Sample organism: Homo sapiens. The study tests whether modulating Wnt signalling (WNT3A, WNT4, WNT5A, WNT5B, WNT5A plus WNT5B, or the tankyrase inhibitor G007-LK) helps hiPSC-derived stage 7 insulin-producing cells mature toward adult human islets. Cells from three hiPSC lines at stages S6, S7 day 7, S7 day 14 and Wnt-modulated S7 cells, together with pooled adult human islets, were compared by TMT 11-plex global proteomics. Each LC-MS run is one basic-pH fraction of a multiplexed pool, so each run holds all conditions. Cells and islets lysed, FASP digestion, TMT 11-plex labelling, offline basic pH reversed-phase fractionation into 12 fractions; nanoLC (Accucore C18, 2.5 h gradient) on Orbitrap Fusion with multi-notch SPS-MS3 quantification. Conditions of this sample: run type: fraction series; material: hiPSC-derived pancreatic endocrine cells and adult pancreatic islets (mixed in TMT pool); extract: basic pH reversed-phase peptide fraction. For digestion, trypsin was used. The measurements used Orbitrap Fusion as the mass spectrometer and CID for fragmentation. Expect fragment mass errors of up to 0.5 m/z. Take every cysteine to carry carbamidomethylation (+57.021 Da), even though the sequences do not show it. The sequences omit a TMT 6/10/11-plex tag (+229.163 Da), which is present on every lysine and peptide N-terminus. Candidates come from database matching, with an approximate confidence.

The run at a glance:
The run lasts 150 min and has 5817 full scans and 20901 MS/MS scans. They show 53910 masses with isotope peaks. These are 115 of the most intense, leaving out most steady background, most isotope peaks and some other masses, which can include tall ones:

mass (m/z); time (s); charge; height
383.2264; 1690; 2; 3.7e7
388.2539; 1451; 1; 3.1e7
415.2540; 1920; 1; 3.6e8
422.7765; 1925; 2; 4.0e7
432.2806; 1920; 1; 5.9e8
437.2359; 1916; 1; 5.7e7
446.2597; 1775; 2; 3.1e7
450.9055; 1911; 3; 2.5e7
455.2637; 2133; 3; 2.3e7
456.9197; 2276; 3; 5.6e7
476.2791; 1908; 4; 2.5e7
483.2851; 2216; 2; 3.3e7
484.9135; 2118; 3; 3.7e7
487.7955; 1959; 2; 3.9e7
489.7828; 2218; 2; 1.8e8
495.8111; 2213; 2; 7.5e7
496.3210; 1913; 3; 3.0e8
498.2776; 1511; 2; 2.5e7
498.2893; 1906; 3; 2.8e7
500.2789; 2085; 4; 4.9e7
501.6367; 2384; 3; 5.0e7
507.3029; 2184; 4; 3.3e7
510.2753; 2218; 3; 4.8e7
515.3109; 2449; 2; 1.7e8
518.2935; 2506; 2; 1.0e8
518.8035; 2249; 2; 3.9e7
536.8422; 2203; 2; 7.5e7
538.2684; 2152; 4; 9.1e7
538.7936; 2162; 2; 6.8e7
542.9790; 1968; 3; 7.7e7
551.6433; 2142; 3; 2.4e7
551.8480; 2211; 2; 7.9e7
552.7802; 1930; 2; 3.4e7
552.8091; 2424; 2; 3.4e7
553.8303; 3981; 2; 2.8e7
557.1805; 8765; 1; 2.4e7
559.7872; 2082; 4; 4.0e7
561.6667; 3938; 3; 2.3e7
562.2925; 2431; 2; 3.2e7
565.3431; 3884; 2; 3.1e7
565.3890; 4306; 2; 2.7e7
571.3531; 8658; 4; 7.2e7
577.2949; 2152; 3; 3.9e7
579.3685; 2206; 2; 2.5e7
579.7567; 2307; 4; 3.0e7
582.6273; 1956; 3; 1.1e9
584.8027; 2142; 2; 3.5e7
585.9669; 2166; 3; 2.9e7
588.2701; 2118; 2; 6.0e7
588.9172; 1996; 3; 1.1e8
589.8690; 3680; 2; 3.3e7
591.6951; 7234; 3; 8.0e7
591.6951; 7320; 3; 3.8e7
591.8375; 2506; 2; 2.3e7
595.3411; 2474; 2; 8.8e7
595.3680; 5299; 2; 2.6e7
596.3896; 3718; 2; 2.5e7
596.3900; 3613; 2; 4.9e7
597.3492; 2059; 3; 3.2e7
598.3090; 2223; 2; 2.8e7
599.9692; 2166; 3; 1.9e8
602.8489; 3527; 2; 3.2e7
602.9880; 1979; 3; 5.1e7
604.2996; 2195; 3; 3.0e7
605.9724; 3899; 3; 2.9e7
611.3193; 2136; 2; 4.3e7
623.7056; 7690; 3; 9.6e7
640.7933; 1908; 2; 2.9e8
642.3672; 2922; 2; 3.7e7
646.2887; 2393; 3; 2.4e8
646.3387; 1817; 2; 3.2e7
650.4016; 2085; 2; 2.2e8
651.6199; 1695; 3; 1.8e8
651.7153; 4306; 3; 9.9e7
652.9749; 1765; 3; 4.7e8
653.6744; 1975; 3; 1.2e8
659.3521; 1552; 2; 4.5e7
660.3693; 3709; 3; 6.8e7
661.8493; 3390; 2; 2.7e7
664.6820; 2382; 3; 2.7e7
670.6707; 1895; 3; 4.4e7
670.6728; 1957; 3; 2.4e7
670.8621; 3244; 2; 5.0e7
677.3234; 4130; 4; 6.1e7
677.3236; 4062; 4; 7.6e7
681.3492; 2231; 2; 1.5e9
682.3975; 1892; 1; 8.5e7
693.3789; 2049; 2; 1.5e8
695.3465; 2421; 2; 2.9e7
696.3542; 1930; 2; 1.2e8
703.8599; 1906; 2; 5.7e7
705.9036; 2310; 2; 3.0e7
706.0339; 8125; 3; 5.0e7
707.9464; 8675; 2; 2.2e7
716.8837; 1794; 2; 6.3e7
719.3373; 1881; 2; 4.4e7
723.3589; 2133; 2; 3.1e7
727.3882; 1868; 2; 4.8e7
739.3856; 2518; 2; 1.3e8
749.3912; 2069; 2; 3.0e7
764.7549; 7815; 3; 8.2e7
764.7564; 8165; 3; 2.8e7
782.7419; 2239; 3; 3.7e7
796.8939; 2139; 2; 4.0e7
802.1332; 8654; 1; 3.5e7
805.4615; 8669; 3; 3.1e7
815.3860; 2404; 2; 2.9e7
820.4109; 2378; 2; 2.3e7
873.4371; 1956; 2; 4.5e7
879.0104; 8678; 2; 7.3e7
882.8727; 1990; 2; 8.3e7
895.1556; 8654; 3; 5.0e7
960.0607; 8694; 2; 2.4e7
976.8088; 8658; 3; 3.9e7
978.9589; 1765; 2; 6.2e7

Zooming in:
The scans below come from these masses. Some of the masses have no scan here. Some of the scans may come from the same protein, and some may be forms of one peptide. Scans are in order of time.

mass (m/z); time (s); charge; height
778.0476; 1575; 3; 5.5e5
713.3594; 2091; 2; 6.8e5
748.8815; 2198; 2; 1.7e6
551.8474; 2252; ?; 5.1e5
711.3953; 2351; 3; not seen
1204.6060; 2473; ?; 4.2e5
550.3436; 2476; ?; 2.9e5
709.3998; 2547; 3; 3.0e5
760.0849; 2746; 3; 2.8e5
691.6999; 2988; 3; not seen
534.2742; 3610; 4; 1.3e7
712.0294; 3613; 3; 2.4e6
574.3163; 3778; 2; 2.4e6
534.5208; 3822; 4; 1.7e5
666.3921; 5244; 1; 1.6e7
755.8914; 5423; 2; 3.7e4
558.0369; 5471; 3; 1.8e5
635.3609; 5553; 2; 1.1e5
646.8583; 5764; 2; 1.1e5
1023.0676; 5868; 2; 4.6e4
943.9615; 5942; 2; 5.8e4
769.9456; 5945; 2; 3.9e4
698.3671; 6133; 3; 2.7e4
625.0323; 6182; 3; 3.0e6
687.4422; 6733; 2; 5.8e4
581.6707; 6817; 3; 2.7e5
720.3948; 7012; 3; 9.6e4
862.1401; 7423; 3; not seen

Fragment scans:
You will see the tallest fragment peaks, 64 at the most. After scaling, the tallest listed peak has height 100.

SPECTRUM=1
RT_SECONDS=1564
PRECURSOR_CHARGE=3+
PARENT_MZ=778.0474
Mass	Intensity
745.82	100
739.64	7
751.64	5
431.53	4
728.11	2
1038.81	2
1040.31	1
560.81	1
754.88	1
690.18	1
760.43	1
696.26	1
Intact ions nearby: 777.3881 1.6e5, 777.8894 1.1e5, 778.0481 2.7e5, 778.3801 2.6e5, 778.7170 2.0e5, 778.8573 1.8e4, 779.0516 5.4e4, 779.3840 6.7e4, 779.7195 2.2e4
Candidate peptides:
1. AGGEGGS(+79.97)EEEGSDKGAK	0.70
2. AGGEGGSEEEGS(+79.97)DKGAK	0.05
The site of the modification is ambiguous.
Annotated peaks under the best match:
431.53,y4(2+)
745.82,precursor-H3PO4(3+)

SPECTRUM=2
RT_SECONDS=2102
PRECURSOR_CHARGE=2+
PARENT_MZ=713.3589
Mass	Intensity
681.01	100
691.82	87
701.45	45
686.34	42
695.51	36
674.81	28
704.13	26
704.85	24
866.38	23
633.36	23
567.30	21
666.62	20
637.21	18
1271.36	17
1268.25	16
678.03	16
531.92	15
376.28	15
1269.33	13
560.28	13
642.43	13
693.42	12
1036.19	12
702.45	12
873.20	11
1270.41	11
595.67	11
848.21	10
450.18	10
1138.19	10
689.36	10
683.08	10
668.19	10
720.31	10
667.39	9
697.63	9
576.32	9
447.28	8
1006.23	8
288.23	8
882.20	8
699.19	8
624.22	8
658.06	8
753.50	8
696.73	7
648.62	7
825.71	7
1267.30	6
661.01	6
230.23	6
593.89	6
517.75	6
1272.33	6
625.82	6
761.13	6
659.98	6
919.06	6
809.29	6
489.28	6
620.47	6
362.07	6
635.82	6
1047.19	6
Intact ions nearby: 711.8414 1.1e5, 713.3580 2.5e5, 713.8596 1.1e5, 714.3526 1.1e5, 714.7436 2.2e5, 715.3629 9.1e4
Candidate peptides:
1. CGLGGSSAQGFR	0.99
Annotated peaks:
447.28,b2
489.28,y4-H2O
560.28,b3
704.13,precursor-H2O(2+)
809.29,y8
848.21,b7
866.38,y9

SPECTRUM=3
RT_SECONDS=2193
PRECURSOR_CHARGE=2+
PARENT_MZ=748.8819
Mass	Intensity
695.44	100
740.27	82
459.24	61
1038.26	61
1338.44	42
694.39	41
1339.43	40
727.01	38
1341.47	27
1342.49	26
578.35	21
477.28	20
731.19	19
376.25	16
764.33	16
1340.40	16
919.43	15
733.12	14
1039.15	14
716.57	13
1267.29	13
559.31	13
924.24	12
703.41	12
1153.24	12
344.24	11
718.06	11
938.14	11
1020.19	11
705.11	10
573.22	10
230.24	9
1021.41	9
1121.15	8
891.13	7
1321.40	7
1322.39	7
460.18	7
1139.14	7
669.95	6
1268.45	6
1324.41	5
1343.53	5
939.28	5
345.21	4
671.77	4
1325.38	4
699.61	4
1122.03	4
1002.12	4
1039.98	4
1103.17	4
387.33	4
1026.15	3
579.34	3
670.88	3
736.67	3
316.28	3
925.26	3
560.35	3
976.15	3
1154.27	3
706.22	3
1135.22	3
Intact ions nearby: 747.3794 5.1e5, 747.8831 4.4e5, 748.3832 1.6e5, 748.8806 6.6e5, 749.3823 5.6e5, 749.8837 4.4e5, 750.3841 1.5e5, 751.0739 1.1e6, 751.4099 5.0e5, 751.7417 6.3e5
Candidate peptides:
1. NDNCWTTK	0.99
Annotated peaks:
316.28,a1
344.24,b1
376.25,y1
459.24,b2
477.28,y2
573.22,b3
578.35,y3
579.34,y3+i
733.12,b4
740.27,precursor-H2O(2+)
764.33,y4
919.43,b5
924.24,y5
925.26,y5+i
1020.19,b6
1038.26,y6
1039.15,y6+i
1153.24,y7
1154.27,y7+i

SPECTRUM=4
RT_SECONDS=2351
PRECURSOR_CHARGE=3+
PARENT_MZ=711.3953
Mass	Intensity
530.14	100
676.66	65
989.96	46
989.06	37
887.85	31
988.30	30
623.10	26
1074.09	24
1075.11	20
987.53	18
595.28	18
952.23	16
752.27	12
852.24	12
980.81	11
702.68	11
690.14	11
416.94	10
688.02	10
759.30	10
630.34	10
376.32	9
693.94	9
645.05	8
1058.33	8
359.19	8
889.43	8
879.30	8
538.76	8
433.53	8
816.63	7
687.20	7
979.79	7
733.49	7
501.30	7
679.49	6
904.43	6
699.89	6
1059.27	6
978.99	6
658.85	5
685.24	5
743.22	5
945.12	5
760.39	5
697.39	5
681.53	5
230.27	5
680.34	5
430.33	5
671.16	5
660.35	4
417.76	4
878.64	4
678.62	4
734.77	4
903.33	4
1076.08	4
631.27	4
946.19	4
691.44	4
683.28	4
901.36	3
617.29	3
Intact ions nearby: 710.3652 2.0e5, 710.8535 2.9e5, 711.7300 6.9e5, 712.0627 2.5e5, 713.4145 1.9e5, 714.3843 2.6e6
Candidate peptides:
1. EAAEEEGEPEVKK	0.99
Annotated peaks:
376.32,y1
416.94,y3(2+)
430.33,b2
501.30,b3
530.14,y5(2+)
623.10,y7(2+)
630.34,b4
631.27,b4+i
733.49,y2
752.27,y9(2+)
759.30,b5
760.39,b5+i
816.63,y10(2+)
852.24,y11(2+)
887.85,y12(2+)

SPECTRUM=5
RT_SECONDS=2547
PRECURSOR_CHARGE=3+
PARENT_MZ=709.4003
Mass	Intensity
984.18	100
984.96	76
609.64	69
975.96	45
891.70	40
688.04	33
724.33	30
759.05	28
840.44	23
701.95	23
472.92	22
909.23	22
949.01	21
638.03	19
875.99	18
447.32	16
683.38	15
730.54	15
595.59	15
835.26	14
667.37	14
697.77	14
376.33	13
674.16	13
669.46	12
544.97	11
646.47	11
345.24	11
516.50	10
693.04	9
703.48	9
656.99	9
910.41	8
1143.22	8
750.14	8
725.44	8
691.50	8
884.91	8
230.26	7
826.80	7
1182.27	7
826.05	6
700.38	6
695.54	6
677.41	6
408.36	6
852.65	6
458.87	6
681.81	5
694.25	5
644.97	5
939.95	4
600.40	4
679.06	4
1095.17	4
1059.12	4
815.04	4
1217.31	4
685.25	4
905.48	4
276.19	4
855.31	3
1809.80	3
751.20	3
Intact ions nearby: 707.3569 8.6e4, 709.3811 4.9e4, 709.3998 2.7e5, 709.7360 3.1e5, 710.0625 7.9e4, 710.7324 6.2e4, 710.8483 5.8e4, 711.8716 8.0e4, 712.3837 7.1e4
Candidate peptides:
1. DLKESGEGQGGYAK	0.90
Annotated peaks:
345.24,b1
376.33,y1
408.36,b3(2+)
447.32,y2
472.92,b4(2+)
516.50,b5(2+)
544.97,b6(2+)
600.40,b7-H2O(2+)
609.64,b7(2+)
638.03,b8(2+)
667.37,y4
693.04,b9-H2O(2+)
701.95,b9(2+)
703.48,precursor-H2O(3+)
724.33,y5
725.44,y5+i
730.54,b10(2+)
750.14,b11-H2O(2+)
759.05,b11(2+)
826.05,y12-H2O(2+)
835.26,y12(2+)
840.44,b12(2+)
852.65,y6
875.99,b13(2+)
891.70,y13(2+)
909.23,y7
910.41,y7+i

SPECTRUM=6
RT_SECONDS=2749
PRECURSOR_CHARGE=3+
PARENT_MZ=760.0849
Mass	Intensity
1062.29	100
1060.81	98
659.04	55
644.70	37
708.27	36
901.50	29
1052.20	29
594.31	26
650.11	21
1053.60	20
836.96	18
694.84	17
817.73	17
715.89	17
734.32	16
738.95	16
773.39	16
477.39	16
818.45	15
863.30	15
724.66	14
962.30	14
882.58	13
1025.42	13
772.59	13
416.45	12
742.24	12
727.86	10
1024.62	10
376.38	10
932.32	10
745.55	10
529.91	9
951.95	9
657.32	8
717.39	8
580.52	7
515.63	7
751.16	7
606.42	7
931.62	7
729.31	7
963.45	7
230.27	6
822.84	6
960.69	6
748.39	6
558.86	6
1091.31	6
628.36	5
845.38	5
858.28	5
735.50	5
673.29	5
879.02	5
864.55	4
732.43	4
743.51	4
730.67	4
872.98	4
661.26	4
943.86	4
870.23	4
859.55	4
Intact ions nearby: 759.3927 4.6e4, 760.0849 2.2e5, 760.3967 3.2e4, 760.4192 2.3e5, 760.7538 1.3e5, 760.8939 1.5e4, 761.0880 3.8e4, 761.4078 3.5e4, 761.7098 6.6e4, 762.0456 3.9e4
Candidate peptides:
1. GEVEGKEEVEQETK	0.99
Annotated peaks:
376.38,y1
477.39,y2
529.91,b6(2+)
594.31,b7(2+)
606.42,y3
659.04,b8(2+)
673.29,a5
708.27,b9(2+)
717.39,y4-NH3
734.32,y4
735.50,y4+i
773.39,b10(2+)
817.73,y10(2+)
836.96,b11(2+)
845.38,y5-H2O
863.30,y5
882.58,y11(2+)
901.50,b12(2+)
932.32,y12(2+)
951.95,b13(2+)
962.30,y6
963.45,y6+i
1091.31,y7

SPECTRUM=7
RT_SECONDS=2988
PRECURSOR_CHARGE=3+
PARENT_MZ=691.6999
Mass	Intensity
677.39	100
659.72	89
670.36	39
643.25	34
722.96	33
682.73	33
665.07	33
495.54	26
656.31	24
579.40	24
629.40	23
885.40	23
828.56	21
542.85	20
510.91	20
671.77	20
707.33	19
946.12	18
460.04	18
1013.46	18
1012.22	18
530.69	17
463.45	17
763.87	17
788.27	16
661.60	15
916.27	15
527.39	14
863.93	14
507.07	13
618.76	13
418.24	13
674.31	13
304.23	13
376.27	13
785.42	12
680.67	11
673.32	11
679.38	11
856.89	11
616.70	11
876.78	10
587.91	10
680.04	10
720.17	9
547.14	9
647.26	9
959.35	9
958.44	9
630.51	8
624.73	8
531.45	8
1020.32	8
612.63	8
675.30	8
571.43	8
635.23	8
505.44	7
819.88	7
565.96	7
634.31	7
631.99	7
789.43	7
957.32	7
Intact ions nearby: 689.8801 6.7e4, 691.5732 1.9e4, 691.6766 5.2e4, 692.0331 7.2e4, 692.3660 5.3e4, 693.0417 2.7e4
Candidate peptides:
1. RLQYTEHQQLEGWR	0.99
Annotated peaks:
418.24,y3
510.91,b6(2+)
527.39,y8(2+)
547.14,y4
579.40,b7(2+)
643.25,b8(2+)
707.33,b9(2+)
763.87,b10(2+)
788.27,y6 or y12(2+)
828.56,b11(2+)
856.89,b12(2+)
916.27,y7
1020.32,b6

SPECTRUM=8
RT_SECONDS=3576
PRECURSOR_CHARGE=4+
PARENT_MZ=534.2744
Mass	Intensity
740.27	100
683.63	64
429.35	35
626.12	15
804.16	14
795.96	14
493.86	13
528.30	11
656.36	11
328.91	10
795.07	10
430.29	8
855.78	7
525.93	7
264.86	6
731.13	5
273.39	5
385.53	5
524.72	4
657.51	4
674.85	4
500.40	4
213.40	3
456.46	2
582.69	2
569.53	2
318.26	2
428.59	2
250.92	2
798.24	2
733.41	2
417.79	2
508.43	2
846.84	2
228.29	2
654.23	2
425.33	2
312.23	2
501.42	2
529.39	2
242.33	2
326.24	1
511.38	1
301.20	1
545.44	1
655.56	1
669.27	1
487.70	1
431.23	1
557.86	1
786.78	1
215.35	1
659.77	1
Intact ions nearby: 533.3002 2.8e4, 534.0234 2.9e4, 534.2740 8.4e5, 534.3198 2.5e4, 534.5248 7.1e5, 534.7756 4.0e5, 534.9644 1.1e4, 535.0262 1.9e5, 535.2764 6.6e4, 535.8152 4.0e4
Candidate peptides:
1. AQVQLDSDHLEEDIHR	0.99
Annotated peaks:
213.40,y3(2+)
328.91,b4(2+)
429.35,b2
430.29,b2+i
493.86,y12(3+)
500.40,a3
524.72,y8(2+)
528.30,b3
529.39,b3+i
569.53,y14(3+)
626.12,y10(2+)
656.36,b4
657.51,b4+i
683.63,y11(2+)
740.27,y12(2+)
795.07,y13-H2O(2+)
804.16,y13(2+)

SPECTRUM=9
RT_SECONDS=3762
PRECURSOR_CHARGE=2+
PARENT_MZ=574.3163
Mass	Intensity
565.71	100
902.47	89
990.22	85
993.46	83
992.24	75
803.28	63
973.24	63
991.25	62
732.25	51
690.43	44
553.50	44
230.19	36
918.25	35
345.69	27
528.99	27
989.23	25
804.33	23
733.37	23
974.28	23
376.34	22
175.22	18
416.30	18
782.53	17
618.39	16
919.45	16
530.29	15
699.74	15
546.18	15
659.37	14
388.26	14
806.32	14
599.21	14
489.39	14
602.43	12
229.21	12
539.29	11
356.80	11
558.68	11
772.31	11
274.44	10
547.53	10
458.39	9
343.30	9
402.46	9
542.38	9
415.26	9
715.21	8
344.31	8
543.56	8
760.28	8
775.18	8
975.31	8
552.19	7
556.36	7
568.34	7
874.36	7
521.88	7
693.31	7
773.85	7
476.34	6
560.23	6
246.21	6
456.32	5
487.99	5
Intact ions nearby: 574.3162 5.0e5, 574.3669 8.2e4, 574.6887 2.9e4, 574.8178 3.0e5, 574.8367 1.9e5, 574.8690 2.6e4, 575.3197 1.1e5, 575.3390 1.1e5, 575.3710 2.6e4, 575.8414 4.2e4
Candidate peptides:
1. WNCLVAR	0.99
Annotated peaks:
175.22,y1
229.21,y2-NH3
246.21,y2
388.26,a1
416.30,b1
458.39,y4
530.29,b2
565.71,precursor-H2O(2+)
618.39,y5
690.43,b3
732.25,y6
733.37,y6+i
803.28,b4
804.33,b4+i
902.47,b5

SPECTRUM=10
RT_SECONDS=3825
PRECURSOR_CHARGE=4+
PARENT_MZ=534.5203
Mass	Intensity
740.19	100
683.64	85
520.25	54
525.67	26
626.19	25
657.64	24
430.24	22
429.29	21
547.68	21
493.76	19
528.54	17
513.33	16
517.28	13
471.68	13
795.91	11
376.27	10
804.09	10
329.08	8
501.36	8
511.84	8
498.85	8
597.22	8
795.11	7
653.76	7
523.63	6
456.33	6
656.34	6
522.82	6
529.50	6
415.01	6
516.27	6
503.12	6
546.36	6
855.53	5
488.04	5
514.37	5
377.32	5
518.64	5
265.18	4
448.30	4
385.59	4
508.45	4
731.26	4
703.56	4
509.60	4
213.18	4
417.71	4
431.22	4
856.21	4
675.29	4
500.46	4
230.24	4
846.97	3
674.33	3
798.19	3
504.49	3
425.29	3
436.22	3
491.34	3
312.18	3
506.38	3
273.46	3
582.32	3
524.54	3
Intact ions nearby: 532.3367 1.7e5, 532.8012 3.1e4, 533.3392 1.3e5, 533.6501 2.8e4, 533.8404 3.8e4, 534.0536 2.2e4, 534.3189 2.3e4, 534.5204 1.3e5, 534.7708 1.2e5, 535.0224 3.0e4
Against scan 8, the neutral mass is about 0.98 Da heavier. Shared peaks include scan 8's y10(2+), y11(2+), y12(2+), y12(3+) and y13(2+).
Candidate peptides:
1. AQ(+0.98)VQLDSDHLEEDIHR	0.70
2. AQVQ(+0.98)LDSDHLEEDIHR	0.20
The site of the modification is ambiguous.
Annotated peaks under the best match:
312.18,y2
425.29,y3
430.24,b2
431.22,b2+i
493.76,y12(3+)
501.36,a3
582.32,y9(2+)
626.19,y10(2+)
683.64,y11(2+)
740.19,y12(2+)
804.09,y13(2+)

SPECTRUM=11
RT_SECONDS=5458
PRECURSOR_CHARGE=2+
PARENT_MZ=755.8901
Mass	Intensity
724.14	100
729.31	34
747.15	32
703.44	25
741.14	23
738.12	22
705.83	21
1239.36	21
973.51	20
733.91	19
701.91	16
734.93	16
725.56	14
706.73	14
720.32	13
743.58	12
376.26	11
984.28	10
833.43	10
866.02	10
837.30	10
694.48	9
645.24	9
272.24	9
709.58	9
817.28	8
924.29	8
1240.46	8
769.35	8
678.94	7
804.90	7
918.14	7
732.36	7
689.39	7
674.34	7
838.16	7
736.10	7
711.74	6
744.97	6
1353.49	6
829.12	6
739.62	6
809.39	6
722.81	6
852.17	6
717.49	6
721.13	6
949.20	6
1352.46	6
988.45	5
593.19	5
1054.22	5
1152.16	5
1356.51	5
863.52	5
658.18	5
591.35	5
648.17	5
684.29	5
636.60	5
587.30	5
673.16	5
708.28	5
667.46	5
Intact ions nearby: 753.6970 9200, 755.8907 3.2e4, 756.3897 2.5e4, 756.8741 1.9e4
Candidate peptides:
1. ESFLMSPESVR	0.90
Annotated peaks:
587.30,y5
593.19,b3
674.34,y6
747.15,precursor-H2O(2+)
809.39,a5
837.30,b5
838.16,b5+i
924.29,b6

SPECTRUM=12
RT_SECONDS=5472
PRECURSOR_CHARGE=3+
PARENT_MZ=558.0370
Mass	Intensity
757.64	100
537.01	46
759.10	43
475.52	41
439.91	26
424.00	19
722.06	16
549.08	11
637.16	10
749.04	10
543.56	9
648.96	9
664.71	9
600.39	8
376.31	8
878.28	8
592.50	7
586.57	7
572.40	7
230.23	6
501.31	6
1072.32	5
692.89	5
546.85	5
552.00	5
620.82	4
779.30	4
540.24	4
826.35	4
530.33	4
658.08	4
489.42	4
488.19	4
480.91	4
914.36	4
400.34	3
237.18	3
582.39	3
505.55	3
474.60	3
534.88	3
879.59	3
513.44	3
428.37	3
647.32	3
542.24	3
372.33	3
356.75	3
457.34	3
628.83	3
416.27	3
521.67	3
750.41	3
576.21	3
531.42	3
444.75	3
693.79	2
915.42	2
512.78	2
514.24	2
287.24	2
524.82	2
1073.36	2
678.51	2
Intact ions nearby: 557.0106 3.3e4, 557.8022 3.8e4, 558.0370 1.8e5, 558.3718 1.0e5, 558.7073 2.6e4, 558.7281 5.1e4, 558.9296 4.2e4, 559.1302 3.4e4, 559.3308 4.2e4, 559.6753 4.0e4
Candidate peptides:
1. GITVPEKLK	0.99
Annotated peaks:
287.24,b1
372.33,a2
376.31,y1
400.34,b2
424.00,y3(2+)
489.42,y2
501.31,b3
537.01,y5(2+)
586.57,y6(2+)
592.50,b7(2+)
600.39,b4
637.16,y7(2+)
648.96,b8(2+)
826.35,b6

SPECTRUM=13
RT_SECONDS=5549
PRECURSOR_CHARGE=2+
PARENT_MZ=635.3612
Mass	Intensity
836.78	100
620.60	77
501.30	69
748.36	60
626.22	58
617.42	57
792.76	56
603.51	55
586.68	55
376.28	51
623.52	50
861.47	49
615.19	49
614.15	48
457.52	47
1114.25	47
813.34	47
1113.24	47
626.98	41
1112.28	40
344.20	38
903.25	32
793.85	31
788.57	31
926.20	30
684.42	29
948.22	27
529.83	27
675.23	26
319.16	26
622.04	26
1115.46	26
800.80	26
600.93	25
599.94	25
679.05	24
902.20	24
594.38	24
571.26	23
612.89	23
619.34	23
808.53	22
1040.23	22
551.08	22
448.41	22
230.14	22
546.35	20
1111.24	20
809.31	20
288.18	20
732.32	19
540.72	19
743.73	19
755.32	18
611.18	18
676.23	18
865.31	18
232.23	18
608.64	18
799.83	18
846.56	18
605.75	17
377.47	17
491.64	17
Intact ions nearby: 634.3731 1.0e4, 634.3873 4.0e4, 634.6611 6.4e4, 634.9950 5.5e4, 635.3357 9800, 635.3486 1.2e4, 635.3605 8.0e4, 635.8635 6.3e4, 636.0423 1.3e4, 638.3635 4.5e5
Candidate peptides:
1. NIYQLSFR	0.98
Annotated peaks:
344.20,b1
457.52,b2
626.22,precursor-H2O(2+)
748.36,b4
813.34,y6
861.47,b5

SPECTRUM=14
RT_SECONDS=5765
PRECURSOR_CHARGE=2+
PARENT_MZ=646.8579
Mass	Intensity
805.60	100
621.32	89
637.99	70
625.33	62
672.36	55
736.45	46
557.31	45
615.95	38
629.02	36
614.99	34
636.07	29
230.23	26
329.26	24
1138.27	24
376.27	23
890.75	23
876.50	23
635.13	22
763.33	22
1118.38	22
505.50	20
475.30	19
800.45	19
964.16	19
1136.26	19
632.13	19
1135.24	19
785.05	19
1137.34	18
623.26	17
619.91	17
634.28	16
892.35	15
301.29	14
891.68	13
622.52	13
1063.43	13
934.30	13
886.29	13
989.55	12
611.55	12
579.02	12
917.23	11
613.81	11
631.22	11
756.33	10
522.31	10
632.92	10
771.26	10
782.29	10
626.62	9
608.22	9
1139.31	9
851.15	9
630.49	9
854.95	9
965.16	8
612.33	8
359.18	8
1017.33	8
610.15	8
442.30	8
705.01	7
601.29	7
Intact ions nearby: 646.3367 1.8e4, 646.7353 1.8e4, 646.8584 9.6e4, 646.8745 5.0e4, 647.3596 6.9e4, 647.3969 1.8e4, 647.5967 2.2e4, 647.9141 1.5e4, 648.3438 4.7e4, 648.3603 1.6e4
Candidate peptides:
1. VLDDLTMTR	0.99
Annotated peaks:
301.29,a1
329.26,b1
442.30,b2
557.31,b3
621.32,y5
622.52,y5+i
637.99,precursor-H2O(2+)
672.36,b4
736.45,y6
989.55,a7

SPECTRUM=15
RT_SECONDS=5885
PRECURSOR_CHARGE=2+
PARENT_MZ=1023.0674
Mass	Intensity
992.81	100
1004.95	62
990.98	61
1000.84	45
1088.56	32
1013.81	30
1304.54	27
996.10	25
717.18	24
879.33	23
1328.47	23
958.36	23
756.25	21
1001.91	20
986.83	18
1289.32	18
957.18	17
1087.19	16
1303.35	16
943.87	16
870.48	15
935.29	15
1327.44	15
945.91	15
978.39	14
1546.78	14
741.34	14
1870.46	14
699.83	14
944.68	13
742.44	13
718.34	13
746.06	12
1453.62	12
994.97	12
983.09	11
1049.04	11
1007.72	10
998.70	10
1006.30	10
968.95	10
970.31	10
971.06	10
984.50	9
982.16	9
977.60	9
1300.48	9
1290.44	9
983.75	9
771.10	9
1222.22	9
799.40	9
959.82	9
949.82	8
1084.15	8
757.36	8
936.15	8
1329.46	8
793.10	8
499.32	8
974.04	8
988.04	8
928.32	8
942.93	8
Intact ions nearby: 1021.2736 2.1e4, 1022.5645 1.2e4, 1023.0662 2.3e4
Candidate peptides:
1. LRLESEGSPETLTNLR via the M+1 peak	0.75
2. LRLESEGSPETLTN(+0.98)LR	0.20
The 1 Da shift has two readings: isotope or deamidation.
Annotated peaks under the best match:
499.32,b2
717.18,y6
718.34,y6+i
741.34,b4
935.29,b15(2+)
957.18,b6
1087.19,y10
1303.35,y12
1327.44,b10

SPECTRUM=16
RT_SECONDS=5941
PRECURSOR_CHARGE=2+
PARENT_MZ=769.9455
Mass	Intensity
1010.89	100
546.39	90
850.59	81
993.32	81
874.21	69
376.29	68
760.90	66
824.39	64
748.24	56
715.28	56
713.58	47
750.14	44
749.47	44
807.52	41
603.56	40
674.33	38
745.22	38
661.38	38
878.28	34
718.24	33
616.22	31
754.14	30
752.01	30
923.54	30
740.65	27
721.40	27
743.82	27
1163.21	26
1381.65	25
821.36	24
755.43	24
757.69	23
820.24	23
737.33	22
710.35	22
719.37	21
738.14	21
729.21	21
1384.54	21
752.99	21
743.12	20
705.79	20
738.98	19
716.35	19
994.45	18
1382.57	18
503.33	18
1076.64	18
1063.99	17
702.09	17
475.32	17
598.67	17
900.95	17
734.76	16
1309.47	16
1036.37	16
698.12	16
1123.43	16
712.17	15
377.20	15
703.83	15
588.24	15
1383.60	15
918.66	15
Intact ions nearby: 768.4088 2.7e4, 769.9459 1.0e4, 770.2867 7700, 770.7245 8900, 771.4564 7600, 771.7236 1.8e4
Candidate peptides:
1. DASLVYDAVK	0.99
Annotated peaks:
376.29,y1
377.20,y1+i
475.32,y2
503.33,b3
546.39,y3
588.24,a4
616.22,b4
661.38,y4
715.28,b5
716.35,b5+i
760.90,precursor-H2O(2+)
824.39,y5
878.28,b6
923.54,y6
993.32,b7
994.45,b7+i
1036.37,y7
1123.43,y8

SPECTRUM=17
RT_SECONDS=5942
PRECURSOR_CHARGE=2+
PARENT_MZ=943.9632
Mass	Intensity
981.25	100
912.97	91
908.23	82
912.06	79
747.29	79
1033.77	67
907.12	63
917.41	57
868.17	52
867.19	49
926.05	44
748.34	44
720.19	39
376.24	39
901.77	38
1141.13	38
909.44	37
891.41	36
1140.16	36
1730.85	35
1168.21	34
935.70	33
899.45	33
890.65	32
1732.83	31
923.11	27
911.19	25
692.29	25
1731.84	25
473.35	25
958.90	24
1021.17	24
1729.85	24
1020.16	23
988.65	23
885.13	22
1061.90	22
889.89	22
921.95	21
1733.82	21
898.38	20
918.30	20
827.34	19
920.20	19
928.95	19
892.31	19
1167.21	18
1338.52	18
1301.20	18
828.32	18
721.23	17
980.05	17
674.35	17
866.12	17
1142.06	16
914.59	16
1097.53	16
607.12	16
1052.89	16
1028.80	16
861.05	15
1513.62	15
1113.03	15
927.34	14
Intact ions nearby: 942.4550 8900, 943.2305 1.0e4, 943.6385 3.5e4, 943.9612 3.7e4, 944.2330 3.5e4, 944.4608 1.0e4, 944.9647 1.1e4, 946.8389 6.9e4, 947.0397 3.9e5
Candidate peptides:
1. CCGLFICPCNK	0.99
Annotated peaks:
376.24,y1
607.12,b3
692.29,a4
720.19,b4
721.23,b4+i
747.29,y4
748.34,y4+i
867.19,b5
907.12,y5
935.70,precursor-NH3(2+)
1020.16,y6
1140.16,b7
1167.21,y7

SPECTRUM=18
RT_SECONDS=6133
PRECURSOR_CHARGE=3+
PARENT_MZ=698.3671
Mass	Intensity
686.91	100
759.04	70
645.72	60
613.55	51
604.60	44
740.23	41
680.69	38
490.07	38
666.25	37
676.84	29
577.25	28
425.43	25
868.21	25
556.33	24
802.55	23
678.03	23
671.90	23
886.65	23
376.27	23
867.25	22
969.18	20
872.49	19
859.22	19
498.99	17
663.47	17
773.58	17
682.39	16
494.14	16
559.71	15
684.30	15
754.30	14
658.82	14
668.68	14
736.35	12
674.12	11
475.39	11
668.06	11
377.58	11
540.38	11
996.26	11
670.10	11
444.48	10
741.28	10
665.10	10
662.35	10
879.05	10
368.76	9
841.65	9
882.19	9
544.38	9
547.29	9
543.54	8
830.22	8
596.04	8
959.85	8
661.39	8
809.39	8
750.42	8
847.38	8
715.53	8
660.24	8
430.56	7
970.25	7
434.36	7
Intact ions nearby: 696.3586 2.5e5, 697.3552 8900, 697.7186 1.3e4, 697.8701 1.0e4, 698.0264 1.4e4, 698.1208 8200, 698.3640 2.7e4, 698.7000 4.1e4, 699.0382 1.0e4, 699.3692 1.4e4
Candidate peptides:
1. VVQPTLEQTQYSWER	0.99
Annotated peaks:
490.07,y3
498.99,b7(2+)
556.33,b3
577.25,y4
613.55,y9(2+) or b9(2+)
670.10,y10(2+)
736.35,b5-H2O
740.23,y5
741.28,y5+i
754.30,b5
759.04,b11(2+)
802.55,b12(2+)
867.25,b6
868.21,y6
959.85,b14(2+)
969.18,y7
970.25,y7+i

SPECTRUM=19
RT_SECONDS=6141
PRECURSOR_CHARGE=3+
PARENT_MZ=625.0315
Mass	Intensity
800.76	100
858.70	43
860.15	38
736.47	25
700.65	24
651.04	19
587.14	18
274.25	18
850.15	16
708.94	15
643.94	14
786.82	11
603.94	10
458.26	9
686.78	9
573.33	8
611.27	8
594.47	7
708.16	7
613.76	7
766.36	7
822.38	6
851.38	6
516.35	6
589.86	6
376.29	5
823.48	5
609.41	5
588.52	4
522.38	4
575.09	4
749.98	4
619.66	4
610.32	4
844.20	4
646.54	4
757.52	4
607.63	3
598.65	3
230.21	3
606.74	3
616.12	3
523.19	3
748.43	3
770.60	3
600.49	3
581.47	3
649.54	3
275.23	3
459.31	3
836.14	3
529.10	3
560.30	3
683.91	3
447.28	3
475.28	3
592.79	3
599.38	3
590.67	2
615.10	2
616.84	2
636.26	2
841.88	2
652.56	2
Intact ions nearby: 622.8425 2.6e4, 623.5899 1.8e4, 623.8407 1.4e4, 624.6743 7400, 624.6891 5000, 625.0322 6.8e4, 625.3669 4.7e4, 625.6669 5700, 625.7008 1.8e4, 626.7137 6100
Candidate peptides:
1. LDEVKEQVAEVR	0.99
Annotated peaks:
274.25,y2
458.26,b2
459.31,b2+i
573.33,y5
587.14,b6(2+) or b3
643.94,y9(2+)
651.04,b7(2+)
700.65,b8(2+)
800.76,b10(2+)
850.15,b11(2+)

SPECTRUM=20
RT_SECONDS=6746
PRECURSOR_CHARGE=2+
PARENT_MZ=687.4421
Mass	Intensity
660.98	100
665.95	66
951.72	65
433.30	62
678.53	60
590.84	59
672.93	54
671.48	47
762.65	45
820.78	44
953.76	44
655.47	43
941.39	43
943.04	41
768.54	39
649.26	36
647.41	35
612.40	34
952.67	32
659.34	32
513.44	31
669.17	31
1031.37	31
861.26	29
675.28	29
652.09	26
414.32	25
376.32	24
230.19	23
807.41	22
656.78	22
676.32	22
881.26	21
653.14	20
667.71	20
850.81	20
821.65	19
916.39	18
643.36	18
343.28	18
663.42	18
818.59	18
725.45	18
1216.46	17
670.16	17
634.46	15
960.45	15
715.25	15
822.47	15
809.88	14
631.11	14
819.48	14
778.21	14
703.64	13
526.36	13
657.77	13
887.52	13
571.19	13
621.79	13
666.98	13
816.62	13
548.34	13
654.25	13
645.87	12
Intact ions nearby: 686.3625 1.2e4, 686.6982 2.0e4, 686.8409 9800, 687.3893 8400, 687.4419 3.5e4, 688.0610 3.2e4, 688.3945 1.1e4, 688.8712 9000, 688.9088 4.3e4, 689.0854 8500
Candidate peptides:
1. IAVVLTDGK	0.98
Annotated peaks:
343.28,b1
376.32,y1
414.32,b2
433.30,y2
513.44,b3
548.34,y3
612.40,b4
649.26,y4
678.53,precursor-H2O(2+)
725.45,b5
762.65,y5
861.26,y6
941.39,b7
960.45,y7
1031.37,y8

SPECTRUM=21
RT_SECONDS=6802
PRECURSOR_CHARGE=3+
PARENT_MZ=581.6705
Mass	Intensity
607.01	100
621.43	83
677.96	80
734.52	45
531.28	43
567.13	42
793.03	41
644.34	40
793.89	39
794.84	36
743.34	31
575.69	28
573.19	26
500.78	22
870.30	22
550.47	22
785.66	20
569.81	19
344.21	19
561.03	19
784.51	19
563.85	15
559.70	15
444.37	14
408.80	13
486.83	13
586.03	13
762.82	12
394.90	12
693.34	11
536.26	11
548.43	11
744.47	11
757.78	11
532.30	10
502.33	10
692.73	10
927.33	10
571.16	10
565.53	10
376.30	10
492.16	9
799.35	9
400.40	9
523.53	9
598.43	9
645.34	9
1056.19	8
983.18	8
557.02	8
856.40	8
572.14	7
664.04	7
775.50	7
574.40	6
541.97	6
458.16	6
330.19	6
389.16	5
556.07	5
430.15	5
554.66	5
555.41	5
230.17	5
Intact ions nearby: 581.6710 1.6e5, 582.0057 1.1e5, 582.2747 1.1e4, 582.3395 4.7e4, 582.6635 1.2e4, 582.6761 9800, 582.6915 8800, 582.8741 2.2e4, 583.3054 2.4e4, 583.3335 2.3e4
Candidate peptides:
1. EGDREAIVAALLTR	0.99
Annotated peaks:
344.21,b4(2+)
389.16,y3
408.80,b5(2+)
444.37,b6(2+)
500.78,b7(2+)
502.33,y4
531.28,b3
532.30,b3+i
550.47,b8(2+)
555.41,y5-H2O
573.19,y5
575.69,precursor-H2O(3+)
586.03,b9(2+)
607.01,y11(2+)
621.43,b10(2+)
644.34,y6
645.34,y6+i
677.96,b11(2+)
693.34,y13(2+)
734.52,b12(2+)
743.34,y7
744.47,y7+i
799.35,b5-NH3
856.40,y8
870.30,b6-NH3
927.33,y9

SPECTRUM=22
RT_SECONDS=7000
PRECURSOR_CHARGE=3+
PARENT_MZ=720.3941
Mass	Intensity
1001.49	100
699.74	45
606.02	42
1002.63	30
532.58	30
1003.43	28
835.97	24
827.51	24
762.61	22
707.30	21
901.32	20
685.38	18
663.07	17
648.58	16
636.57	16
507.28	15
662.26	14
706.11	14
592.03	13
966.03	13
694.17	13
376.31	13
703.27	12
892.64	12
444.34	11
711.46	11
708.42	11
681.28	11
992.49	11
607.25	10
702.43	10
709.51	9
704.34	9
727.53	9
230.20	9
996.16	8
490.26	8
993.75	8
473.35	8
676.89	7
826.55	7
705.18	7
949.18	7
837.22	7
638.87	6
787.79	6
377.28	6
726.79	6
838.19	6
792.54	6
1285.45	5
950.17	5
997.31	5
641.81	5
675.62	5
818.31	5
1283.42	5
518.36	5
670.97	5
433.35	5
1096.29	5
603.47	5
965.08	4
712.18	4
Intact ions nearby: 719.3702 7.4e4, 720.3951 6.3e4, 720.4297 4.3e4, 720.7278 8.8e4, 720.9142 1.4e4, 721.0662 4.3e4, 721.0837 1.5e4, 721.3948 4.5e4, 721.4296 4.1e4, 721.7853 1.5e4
Candidate peptides:
1. EMSKEFIEAEMK	0.99
Annotated peaks:
376.31,y1
490.26,b2
507.28,y2
532.58,b5(2+)
606.02,b6(2+)
636.57,y3
662.26,b7(2+)
707.30,y4
708.42,y4+i
726.79,b8(2+)
762.61,b9(2+)
826.55,y10-H2O(2+)
892.64,b11(2+)
901.32,y11(2+)

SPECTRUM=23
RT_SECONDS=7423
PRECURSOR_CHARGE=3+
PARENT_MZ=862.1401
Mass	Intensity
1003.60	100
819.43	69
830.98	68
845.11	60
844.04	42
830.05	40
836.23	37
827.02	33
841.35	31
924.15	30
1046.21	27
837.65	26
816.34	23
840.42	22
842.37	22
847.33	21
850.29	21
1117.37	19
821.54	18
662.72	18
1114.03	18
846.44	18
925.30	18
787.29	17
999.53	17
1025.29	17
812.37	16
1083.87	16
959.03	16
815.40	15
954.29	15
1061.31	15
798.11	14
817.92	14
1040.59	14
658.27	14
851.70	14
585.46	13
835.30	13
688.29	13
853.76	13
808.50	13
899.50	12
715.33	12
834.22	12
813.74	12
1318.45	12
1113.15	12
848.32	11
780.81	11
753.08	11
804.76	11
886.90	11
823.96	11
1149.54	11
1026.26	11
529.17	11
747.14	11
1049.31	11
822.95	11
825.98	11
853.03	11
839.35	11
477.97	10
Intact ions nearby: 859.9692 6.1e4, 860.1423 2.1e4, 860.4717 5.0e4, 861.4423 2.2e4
Candidate peptides:
1. LLEVNGVALQGAEHHEAVEALR	0.99
Annotated peaks:
585.46,b3
658.27,y6
662.72,b11(2+)
787.29,y7
830.98,b14(2+)
899.50,b15(2+)
999.53,b17(2+)
1049.31,b18(2+)
1318.45,y12

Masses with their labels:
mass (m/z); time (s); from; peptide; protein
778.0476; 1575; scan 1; AGGEGGS(+79.97)EEEGSDKGAK (uncertain); NEFM, if the peptide is right
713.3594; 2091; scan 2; CGLGGSSAQGFR; KRT24 (or a close relative), a contaminant
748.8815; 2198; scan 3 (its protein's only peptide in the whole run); NDNCWTTK; TMEM87B (rests on one peptide)
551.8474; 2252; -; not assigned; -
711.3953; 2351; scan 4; EAAEEEGEPEVKK; TDP2
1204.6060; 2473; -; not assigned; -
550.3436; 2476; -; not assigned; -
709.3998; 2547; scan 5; DLKESGEGQGGYAK; NNT
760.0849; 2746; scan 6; GEVEGKEEVEQETK; NEFM
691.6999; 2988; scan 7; RLQYTEHQQLEGWR; TFCP2L1 (or a close relative)
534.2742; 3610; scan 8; AQVQLDSDHLEEDIHR; NEFM
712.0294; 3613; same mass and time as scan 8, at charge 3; AQVQLDSDHLEEDIHR; NEFM
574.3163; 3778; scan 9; WNCLVAR; DPP4
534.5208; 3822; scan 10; AQ(+0.98)VQLDSDHLEEDIHR (site uncertain); NEFM
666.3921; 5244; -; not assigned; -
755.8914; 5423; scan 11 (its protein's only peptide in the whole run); ESFLMSPESVR; PCNT (rests on one peptide)
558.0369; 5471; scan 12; GITVPEKLK; SARS1
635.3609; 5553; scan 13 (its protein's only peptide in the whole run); NIYQLSFR; SLC5A7 (rests on one peptide)
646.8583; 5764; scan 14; VLDDLTMTR; KRT24 (or a close relative), a contaminant
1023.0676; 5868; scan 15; LRLESEGSPETLTNLR via the M+1 peak (uncertain); HACD3
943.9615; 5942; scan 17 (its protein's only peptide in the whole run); CCGLFICPCNK; SNAP25 (rests on one peptide)
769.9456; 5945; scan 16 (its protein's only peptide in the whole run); DASLVYDAVK; MAPK8IP2 (rests on one peptide)
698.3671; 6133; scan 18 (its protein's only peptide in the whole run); VVQPTLEQTQYSWER; AOC1 (rests on one peptide)
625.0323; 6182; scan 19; LDEVKEQVAEVR; APOE
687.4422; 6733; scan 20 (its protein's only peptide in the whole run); IAVVLTDGK; COL21A1 (rests on one peptide)
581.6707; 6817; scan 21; EGDREAIVAALLTR; DDX27
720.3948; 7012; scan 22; EMSKEFIEAEMK; NNT
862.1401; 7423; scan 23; LLEVNGVALQGAEHHEAVEALR; SCRIB

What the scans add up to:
- Scans 2 and 14: 2 peptides of Keratin, type I cytoskeletal 24 (KRT24, Q2M2I5), a common contaminant. These scans cover residues 33-44 and 254-262 of its 525 residues.
- Scans 5 and 22: 2 peptides of NAD(P) transhydrogenase, mitochondrial (NNT, Q13423). These scans cover residues 277-302 of its 1086 residues.
- Scans 6, 8 and 10: 2 peptides of Neurofilament medium polypeptide (NEFM, P07197). These scans cover residues 169-184 and 804-817 of its 916 residues. Scan 1 may belong here too.